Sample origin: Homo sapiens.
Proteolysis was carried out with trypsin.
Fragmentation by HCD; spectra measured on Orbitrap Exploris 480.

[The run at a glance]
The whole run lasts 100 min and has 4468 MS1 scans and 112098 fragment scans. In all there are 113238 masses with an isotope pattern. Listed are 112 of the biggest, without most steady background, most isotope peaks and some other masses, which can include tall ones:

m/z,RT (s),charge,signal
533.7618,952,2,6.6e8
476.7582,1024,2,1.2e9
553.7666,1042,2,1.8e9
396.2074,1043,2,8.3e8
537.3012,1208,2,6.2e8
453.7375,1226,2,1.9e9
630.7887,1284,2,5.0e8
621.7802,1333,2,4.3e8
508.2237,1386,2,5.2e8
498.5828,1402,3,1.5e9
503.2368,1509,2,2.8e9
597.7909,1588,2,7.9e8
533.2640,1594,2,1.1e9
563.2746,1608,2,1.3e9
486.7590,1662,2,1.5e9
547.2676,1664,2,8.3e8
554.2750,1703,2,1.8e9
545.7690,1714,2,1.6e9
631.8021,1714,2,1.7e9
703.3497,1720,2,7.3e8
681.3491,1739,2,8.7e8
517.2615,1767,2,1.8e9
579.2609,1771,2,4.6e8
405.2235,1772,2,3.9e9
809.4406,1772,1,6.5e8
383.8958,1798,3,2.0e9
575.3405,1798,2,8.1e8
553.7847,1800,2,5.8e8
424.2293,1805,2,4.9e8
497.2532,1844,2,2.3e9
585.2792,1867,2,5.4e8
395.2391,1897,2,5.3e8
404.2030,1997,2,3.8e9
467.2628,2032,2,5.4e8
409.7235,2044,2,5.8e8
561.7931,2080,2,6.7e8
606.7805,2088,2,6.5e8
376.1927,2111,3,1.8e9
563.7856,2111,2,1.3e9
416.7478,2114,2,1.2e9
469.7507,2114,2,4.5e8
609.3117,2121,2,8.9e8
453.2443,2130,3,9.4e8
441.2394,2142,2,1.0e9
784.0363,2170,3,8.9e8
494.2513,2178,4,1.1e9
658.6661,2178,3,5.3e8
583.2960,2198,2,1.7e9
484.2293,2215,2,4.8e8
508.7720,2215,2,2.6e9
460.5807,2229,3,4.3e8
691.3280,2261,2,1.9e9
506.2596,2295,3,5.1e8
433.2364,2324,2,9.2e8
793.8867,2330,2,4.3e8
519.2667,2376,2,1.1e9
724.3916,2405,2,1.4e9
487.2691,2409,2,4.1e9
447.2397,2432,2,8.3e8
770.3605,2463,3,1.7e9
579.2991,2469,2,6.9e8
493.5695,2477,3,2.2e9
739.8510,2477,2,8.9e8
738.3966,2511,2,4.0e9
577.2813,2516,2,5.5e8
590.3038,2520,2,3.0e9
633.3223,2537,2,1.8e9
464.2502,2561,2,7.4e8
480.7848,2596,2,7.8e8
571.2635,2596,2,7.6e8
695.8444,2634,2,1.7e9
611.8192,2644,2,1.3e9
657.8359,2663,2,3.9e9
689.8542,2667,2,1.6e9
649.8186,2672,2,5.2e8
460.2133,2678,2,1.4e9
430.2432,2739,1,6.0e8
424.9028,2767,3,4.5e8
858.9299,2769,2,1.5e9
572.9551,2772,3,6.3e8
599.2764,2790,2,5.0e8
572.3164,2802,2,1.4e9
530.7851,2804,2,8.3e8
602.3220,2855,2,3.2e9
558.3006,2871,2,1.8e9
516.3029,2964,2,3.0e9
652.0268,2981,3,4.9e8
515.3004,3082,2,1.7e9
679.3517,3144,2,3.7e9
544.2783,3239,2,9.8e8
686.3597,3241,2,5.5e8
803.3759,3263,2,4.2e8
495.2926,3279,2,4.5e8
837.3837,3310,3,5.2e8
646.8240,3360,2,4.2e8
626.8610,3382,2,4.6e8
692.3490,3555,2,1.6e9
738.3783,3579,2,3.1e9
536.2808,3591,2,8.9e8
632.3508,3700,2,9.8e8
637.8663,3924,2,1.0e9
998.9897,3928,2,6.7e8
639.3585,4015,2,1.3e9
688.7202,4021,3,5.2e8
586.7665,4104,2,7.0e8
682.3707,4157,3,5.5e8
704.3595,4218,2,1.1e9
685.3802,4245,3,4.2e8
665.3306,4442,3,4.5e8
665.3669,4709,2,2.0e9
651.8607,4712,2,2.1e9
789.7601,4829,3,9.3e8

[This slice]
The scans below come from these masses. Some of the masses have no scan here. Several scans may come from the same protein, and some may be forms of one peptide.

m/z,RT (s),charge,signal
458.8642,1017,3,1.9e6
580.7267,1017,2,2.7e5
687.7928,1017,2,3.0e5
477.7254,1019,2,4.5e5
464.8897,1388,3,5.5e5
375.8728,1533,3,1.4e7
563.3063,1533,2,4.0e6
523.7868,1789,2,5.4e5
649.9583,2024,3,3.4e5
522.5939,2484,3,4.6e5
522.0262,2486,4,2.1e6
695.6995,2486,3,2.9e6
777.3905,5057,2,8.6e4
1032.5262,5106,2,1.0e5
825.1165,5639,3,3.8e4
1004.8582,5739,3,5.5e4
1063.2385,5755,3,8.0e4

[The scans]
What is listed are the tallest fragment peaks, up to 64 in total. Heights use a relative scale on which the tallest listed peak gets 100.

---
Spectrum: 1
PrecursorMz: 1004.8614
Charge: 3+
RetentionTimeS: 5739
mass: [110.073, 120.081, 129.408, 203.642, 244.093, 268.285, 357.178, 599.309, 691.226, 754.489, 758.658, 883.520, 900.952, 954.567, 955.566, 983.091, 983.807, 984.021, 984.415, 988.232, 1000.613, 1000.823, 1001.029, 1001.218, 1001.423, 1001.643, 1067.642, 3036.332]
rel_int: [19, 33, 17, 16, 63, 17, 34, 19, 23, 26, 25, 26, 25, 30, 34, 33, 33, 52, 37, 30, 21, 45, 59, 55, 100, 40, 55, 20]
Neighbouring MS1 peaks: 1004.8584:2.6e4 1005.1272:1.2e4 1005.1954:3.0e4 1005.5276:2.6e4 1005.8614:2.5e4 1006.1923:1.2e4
Proposed peptide: DQIIEMAC(cam)LITDSDLNILAEGPNLIIK [good]
Source protein: Oligoribonuclease, mitochondrial (REXO2, Q9Y3B8)
Annotation: 754.489: y7 | 883.520: y8 | 954.567: y9 | 1067.642: y10 | 244.093: b2 | 357.178: b3 | 599.309: b5 | 955.566: y9 isotope

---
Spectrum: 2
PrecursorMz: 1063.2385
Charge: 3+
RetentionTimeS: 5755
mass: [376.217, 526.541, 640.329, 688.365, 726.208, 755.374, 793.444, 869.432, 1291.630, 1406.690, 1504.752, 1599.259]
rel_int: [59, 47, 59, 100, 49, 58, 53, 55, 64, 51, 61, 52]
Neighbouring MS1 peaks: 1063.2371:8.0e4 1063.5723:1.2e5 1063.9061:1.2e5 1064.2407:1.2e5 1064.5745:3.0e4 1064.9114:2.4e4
Proposed peptide: VIGDFGVPISILIM(ox)VLVDFFIQDTYTQK [tentative]
Source protein: Band 3 anion transport protein (SLC4A1, P02730), if the peptide is right
Annotation: 376.217: y3 | 640.329: y5 | 1504.752: y12 | 688.365: b7

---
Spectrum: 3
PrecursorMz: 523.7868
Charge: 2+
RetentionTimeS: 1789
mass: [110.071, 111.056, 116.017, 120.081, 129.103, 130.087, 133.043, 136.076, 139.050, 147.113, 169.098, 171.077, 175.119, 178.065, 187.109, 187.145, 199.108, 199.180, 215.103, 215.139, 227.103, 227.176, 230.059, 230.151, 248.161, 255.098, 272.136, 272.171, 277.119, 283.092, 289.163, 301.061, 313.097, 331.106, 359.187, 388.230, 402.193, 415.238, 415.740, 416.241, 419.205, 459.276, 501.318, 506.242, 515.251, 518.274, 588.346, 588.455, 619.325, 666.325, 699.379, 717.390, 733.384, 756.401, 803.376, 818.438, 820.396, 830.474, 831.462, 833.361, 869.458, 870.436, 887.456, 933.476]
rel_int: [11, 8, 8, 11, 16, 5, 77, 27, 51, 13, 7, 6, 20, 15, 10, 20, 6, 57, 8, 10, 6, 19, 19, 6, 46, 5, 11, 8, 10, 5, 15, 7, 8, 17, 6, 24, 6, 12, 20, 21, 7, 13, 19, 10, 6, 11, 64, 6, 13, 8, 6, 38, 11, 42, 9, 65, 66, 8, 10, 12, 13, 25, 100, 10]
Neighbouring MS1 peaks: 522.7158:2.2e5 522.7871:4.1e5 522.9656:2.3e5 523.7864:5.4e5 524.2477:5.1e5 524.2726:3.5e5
Proposed peptide: LLSNTVM(ox)PR [firm]
Source protein: Catenin alpha-1 (CTNNA1, P35221)
Annotation: 175.119: y1 | 272.171: y2 | 419.205: y3 | 518.274: y4 | 619.325: y5 | 820.396: y7 | 933.476: y8 | 227.176: b2 | 756.401: y7-CH4SO | 803.376: y7-NH3 | 402.193: y7-NH3^2 | 199.180: a2

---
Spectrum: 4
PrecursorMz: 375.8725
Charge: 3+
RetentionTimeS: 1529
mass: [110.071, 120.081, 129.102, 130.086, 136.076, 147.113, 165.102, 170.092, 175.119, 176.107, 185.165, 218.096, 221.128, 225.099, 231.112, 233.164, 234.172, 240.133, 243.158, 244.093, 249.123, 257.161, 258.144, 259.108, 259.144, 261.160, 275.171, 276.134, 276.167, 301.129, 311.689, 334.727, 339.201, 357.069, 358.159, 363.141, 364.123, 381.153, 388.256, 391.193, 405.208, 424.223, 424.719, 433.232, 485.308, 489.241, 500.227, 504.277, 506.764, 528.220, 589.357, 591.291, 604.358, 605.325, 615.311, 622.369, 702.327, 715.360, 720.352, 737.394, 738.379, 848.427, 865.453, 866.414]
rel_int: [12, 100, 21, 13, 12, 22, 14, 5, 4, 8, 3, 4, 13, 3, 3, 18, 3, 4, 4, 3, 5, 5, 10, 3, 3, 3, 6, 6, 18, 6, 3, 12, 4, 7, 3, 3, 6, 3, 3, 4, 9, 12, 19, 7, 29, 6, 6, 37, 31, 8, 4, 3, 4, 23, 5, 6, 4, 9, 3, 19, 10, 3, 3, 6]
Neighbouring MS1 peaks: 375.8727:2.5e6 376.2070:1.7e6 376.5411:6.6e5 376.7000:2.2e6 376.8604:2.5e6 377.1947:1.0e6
Proposed peptide: IFQDHPLQK [firm]
Source protein: Band 3 anion transport protein (SLC4A1, P02730)
Annotation: 147.113: y1 | 275.171: y2 | 388.256: y3 | 485.308: y4 | 243.158: y4^2 | 622.369: y5 | 311.689: y5^2 | 737.394: y6 | 865.453: y7 | 433.232: y7^2 | 506.764: y8^2 | 261.160: b2 | 129.102: y1-H2O | 130.086: y1-NH3 | 257.161: y2-H2O | 258.144: y2-NH3 | 848.427: y7-NH3 | 424.223: y7-H2O^2 | 424.719: y7-NH3^2 | 720.352: b6-H2O | 233.164: a2 | 244.093: int. QD | 276.134: int. FQ | 339.201: int. PLQ | 381.153: int. QDH | 528.220: int. FQDH | 110.071: H immonium | 120.081: F immonium

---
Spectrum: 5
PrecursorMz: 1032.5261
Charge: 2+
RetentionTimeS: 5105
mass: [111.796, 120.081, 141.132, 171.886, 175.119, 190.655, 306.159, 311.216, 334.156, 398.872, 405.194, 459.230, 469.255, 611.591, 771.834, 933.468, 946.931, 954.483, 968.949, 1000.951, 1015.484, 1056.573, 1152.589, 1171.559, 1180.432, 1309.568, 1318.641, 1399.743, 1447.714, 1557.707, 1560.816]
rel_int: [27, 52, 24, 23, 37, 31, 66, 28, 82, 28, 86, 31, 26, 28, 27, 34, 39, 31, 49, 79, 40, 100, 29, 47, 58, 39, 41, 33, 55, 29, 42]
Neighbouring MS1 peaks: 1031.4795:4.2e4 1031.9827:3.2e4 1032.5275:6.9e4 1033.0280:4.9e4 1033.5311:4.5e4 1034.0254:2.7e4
Proposed peptide: WFAVLEFDPESNINGVVK [good]
Source protein: Sterile alpha motif domain-containing protein 9 (SAMD9, Q5K651)
Annotation: 1056.573: y10 | 1447.714: y13 | 334.156: b2 | 405.194: b3 | 306.159: a2 | 120.081: F immonium

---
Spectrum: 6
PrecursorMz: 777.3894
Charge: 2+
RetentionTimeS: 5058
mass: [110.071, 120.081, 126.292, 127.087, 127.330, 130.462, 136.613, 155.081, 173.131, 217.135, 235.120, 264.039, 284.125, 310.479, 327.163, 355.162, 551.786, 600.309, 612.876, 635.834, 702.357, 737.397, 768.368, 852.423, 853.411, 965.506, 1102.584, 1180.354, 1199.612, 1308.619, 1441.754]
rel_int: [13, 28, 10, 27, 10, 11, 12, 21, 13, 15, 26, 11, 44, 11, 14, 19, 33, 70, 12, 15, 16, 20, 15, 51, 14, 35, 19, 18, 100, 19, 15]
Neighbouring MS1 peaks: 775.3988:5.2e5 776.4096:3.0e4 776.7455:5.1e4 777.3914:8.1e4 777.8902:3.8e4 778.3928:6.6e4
Proposed peptide: GPEAPHIDYTQLGR [firm]
Source protein: Band 3 anion transport protein (SLC4A1, P02730)
Annotation: 737.397: y6 | 852.423: y7 | 965.506: y8 | 1102.584: y9 | 551.786: y9^2 | 1199.612: y10 | 600.309: y10^2 | 635.834: y11^2 | 155.081: b2 | 284.125: b3 | 355.162: b4 | 702.357: b7 | 127.087: a2 | 235.120: int. PH | 110.071: H immonium

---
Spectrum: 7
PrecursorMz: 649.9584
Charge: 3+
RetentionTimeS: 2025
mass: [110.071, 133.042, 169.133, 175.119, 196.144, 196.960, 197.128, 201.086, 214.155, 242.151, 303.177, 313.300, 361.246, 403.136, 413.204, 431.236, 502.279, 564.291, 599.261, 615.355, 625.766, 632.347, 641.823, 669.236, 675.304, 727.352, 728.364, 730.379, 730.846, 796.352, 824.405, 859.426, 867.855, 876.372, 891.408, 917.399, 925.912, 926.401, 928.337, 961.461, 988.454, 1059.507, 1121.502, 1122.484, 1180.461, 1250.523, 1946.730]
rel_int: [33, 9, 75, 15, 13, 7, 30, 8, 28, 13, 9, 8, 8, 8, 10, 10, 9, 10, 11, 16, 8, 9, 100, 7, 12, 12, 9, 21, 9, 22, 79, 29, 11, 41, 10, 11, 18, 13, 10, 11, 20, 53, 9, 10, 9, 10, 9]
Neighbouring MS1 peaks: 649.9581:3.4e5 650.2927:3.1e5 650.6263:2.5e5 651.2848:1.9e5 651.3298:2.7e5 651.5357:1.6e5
Proposed peptide: PVC(cam)NQVEC(cam)HPYFNQR [firm]
Source protein: Aldo-keto reductase family 1 member C2 (AKR1C2, P52895) (or a close relative)
Annotation: 175.119: y1 | 303.177: y2 | 564.291: y4 | 727.352: y5 | 824.405: y6 | 961.461: y7 | 1121.502: y8 | 1250.523: y9 | 625.766: y9^2 | 675.304: y10^2 | 796.352: y12^2 | 876.372: y13^2 | 925.912: y14^2 | 197.128: b2 | 599.261: b5 | 867.855: y13-NH3^2 | 917.399: y14-NH3^2 | 169.133: a2 | 403.136: int. C(cam)NQ | 110.071: H immonium | 133.042: C(cam) immonium

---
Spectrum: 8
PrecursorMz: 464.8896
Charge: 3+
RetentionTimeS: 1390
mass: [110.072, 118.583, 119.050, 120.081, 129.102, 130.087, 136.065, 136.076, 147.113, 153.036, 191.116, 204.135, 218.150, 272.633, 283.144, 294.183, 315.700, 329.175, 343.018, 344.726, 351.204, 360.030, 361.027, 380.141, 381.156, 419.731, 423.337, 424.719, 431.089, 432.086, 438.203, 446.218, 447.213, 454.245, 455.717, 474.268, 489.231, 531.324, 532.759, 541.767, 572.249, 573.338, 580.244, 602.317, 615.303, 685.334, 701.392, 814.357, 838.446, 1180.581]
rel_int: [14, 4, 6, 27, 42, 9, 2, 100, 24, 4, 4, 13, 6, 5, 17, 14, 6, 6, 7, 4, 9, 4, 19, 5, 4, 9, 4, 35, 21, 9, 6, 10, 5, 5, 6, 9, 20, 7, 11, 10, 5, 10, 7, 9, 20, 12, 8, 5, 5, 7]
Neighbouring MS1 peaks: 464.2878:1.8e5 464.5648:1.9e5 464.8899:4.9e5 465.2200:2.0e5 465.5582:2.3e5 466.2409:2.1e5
Proposed peptide: YFEDHQVQQAK [firm]
Source protein: Sterile alpha motif domain-containing protein 9 (SAMD9, Q5K651)
Annotation: 147.113: y1 | 218.150: y2 | 474.268: y4 | 573.338: y5 | 701.392: y6 | 351.204: y6^2 | 838.446: y7 | 419.731: y7^2 | 541.767: y9^2 | 615.303: y10^2 | 129.102: y1-H2O | 130.087: y1-NH3 | 532.759: y9-H2O^2 | 283.144: a2 | 110.072: H immonium | 120.081: F immonium | 136.076: Y immonium

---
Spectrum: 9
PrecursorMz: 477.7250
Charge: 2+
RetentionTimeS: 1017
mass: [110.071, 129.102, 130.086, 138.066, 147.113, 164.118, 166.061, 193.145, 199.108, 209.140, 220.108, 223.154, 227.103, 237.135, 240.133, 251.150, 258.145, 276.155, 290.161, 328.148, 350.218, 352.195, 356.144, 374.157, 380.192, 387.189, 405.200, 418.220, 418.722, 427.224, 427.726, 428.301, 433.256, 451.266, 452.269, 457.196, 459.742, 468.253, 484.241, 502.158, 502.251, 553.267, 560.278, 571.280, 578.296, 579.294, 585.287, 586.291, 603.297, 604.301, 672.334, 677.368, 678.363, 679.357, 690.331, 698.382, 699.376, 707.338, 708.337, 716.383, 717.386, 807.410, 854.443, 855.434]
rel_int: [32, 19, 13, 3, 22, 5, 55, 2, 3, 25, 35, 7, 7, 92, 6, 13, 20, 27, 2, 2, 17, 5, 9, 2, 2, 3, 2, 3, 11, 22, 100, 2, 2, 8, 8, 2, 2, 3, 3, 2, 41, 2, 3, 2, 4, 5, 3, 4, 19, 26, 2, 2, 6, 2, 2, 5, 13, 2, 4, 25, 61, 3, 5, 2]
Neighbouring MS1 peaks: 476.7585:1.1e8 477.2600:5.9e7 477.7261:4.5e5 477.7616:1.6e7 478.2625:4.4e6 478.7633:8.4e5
Proposed peptide: EKEYEEK [good]
Source protein: Leucine-rich repeat- and IQ domain-containing protein 1 (LRRIQ1, Q96JM4)
Annotation: 147.113: y1 | 276.155: y2 | 405.200: y3 | 258.145: b2 | 387.189: b3 | 129.102: y1-H2O | 130.086: y1-NH3 | 240.133: b2-H2O
Probable co-eluting peptide: VHLTPEEK, charge 2, m/z 476.76; its peaks: 237.135: b2 | 350.218: b3 | 451.266: b4 | 502.251: y4 | 603.297: y5 | 716.383: y6

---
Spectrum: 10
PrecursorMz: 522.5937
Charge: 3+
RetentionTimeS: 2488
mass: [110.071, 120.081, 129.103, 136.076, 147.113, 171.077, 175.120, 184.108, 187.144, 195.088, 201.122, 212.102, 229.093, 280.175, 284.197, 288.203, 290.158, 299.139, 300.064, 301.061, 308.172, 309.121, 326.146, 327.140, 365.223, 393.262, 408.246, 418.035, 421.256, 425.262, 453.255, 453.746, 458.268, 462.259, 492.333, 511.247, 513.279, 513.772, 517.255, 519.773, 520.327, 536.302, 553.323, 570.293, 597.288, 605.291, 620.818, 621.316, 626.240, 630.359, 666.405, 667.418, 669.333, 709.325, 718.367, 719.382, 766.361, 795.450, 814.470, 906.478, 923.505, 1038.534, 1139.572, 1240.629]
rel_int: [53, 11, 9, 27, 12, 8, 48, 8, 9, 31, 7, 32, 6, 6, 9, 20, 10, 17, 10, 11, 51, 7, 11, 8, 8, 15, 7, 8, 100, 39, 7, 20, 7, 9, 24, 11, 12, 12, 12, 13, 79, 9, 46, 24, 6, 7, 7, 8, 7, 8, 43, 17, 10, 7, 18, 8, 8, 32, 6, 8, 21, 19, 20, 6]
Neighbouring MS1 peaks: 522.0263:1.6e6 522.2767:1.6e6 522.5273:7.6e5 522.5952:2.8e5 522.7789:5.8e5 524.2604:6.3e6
Proposed peptide: PNNTTDQELQHIR [firm]
Source protein: Eukaryotic translation initiation factor 6 (EIF6, P56537)
Annotation: 175.120: y1 | 288.203: y2 | 425.262: y3 | 553.323: y4 | 666.405: y5 | 795.450: y6 | 923.505: y7 | 462.259: y7^2 | 1038.534: y8 | 519.773: y8^2 | 1139.572: y9 | 570.293: y9^2 | 1240.629: y10 | 620.818: y10^2 | 212.102: b2 | 326.146: b3 | 906.478: y7-NH3 | 453.255: y7-H2O^2 | 453.746: y7-NH3^2 | 669.333: y11-NH3^2 | 309.121: b3-NH3 | 626.240: b6-NH3 | 184.108: a2 | 229.093: int. NN | 110.071: H immonium | 621.316: y10^2 isotope

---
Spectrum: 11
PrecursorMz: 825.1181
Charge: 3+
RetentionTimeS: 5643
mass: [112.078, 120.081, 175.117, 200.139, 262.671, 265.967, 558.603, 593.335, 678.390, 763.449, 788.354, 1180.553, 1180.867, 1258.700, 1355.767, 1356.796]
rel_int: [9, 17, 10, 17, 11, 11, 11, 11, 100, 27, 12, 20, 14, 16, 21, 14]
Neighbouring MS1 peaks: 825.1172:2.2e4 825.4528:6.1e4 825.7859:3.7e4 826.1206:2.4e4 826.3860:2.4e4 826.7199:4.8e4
Proposed peptide: ESLQM(ox)SLSLLPPDALVGLITFGR [tentative]
Source protein: Protein transport protein Sec23B (SEC23B, Q15437), if the peptide is right
Annotation: 175.117: y1 | 593.335: y5 | 763.449: y7 | 1258.700: y12 | 1355.767: y13 | 678.390: y13^2 | 788.354: b7-NH3 | 120.081: F immonium

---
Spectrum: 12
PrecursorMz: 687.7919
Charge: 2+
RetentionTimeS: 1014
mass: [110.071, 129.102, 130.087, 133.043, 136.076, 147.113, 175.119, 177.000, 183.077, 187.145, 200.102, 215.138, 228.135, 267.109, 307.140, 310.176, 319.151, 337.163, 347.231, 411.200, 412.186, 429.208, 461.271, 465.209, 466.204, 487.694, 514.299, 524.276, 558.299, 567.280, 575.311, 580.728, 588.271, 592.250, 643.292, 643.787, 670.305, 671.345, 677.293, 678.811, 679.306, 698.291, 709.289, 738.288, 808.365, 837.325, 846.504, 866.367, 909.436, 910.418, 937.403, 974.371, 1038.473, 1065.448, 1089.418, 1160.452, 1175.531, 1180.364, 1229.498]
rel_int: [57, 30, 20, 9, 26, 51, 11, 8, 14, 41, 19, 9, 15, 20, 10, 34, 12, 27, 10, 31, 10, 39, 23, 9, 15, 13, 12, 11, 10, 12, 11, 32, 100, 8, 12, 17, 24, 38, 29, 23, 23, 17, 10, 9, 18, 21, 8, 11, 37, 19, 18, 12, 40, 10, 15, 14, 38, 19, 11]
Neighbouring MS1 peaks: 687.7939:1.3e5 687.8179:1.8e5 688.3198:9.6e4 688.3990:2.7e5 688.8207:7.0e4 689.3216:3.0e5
Proposed peptide: TIADHC(cam)PDSAC(cam)K [firm]
Source protein: Catenin alpha-1 (CTNNA1, P35221)
Annotation: 147.113: y1 | 307.140: y2 | 465.209: y4 | 677.293: y6 | 837.325: y7 | 974.371: y8 | 487.694: y8^2 | 1089.418: y9 | 1160.452: y10 | 580.728: y10^2 | 215.138: b2 | 698.291: b6 | 129.102: y1-H2O | 130.087: y1-NH3 | 187.145: a2 | 110.071: H immonium | 133.043: C(cam) immonium
Probable co-eluting peptide: AQHEDQVEQYK, charge 2, m/z 687.82; its peaks: 200.102: b2 | 310.176: y2 | 337.163: b3 | 466.204: b4 | 567.280: y4 | 709.289: b6 | 909.436: y7 | 937.403: b8 | 1038.473: y8 | 1175.531: y9

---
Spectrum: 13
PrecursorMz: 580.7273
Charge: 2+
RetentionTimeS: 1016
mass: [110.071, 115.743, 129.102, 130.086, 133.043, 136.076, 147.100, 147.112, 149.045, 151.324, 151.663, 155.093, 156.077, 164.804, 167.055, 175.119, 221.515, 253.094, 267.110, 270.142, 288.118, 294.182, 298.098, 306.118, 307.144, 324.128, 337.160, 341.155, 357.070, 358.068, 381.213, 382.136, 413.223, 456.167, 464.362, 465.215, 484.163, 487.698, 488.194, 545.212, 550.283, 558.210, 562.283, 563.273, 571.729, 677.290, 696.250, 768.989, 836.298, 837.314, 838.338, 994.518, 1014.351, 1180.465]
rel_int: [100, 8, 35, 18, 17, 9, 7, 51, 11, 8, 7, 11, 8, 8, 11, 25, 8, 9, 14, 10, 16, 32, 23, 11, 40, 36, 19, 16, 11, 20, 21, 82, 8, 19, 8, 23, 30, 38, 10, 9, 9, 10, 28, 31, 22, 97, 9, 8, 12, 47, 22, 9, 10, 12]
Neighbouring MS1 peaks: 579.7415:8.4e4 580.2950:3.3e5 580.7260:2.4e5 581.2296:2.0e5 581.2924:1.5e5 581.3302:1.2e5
Compared with scan 12, this peptide measures about 214.13 Da lighter. The two peak together, so the shorter may have broken off the longer in the ion source. Shared peaks include that scan's y1, y2, y4, y6, y7 and y8^2. Shifted by that mass: scan 12's b6 to 484.163 (b4 here).
Proposed peptide: ADHC(cam)PDSAC(cam)K [firm]
Source protein: Catenin alpha-1 (CTNNA1, P35221)
Annotation: 147.112: y1 | 307.144: y2 | 465.215: y4 | 677.290: y6 | 837.314: y7 | 487.698: y8^2 | 545.212: y9^2 | 324.128: b3 | 484.163: b4 | 696.250: b6 | 1014.351: b9 | 129.102: y1-H2O | 130.086: y1-NH3 | 306.118: b3-H2O | 836.298: b8-H2O | 456.167: a4 | 571.729: precursor-H2O^2 | 253.094: int. DH | 298.098: int. HC(cam) | 110.071: H immonium | 133.043: C(cam) immonium

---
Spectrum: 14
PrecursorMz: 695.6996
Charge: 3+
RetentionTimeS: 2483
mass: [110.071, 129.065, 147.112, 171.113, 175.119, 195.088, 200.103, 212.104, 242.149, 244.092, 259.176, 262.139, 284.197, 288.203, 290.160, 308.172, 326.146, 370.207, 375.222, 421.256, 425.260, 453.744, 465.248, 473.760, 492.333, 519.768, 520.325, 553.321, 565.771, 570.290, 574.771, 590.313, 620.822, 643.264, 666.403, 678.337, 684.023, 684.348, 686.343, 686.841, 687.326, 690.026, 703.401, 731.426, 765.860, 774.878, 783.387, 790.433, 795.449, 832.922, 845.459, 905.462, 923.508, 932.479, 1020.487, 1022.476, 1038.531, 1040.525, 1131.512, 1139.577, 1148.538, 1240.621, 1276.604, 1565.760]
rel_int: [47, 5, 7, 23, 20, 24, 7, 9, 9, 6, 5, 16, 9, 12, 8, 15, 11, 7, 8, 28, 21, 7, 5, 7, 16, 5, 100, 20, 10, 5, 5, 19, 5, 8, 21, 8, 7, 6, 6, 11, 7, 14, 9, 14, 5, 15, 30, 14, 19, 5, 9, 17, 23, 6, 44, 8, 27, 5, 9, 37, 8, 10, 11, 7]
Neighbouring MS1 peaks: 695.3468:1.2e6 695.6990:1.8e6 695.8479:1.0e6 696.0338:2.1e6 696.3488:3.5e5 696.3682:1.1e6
Relative to scan 10, this peptide measures about 519.32 Da heavier. Shared peaks include scan 10's y6, y7, y8, y8^2, y9, y9^2, y10 and y10^2. Moved by the same mass: that scan's b2 to 731.426 (b7 here), b3 to 845.459 (b8 here).
Proposed peptide: HGLLVPNNTTDQELQHIR [firm]
Source protein: Eukaryotic translation initiation factor 6 (EIF6, P56537)
Annotation: 175.119: y1 | 288.203: y2 | 425.260: y3 | 553.321: y4 | 666.403: y5 | 795.449: y6 | 923.508: y7 | 1038.531: y8 | 519.768: y8^2 | 1139.577: y9 | 570.290: y9^2 | 1240.621: y10 | 620.822: y10^2 | 1565.760: y13 | 783.387: y13^2 | 832.922: y14^2 | 195.088: b2 | 308.172: b3 | 421.256: b4 | 520.325: b5 | 731.426: b7 | 845.459: b8 | 473.760: b9^2 | 453.744: y7-NH3^2 | 774.878: y13-NH3^2 | 290.160: b3-H2O | 465.248: b9-NH3^2 | 492.333: a5 | 690.026: precursor-NH3^3 | 171.113: int. GL | 212.104: int. PN | 242.149: int. LQ | 244.092: int. DQ | 284.197: int. GLL | 326.146: int. PNN | 643.264: int. PNNTTD | 110.071: H immonium

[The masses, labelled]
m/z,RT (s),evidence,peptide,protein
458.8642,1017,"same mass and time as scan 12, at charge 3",TIADHC(cam)PDSAC(cam)K,CTNNA1
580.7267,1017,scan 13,ADHC(cam)PDSAC(cam)K,CTNNA1
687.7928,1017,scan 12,TIADHC(cam)PDSAC(cam)K,CTNNA1
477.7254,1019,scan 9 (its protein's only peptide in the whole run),EKEYEEK,LRRIQ1 (rests on one peptide)
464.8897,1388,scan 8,YFEDHQVQQAK,SAMD9
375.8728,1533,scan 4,IFQDHPLQK,SLC4A1
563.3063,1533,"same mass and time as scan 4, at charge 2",IFQDHPLQK,SLC4A1
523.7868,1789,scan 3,LLSNTVM(ox)PR,CTNNA1
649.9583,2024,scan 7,PVC(cam)NQVEC(cam)HPYFNQR,AKR1C2 (or a close relative)
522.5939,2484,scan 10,PNNTTDQELQHIR,EIF6
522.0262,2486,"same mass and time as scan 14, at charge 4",HGLLVPNNTTDQELQHIR,EIF6
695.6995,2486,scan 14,HGLLVPNNTTDQELQHIR,EIF6
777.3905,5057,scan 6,GPEAPHIDYTQLGR,SLC4A1
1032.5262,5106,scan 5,WFAVLEFDPESNINGVVK,SAMD9
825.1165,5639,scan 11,ESLQM(ox)SLSLLPPDALVGLITFGR (uncertain),"SEC23B, if the peptide is right"
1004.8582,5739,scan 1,DQIIEMAC(cam)LITDSDLNILAEGPNLIIK,REXO2
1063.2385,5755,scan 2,VIGDFGVPISILIM(ox)VLVDFFIQDTYTQK (uncertain),"SLC4A1, if the peptide is right"

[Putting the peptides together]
- Scans 3, 12 and 13: 3 peptides of Catenin alpha-1 (CTNNA1, P35221). These scans cover residues 578-586 and 762-773 of its 906 residues.
- Scans 4 and 6: 2 peptides of Band 3 anion transport protein (SLC4A1, P02730). These scans cover residues 270-283 and 543-551 of its 911 residues. Scan 2 may belong here too.
- Scans 5 and 8: 2 peptides of Sterile alpha motif domain-containing protein 9 (SAMD9, Q5K651). These scans cover residues 271-281 and 436-453 of its 1589 residues.
- Scans 10 and 14: 2 peptides of Eukaryotic translation initiation factor 6 (EIF6, P56537). These scans cover residues 68-85 of its 245 residues.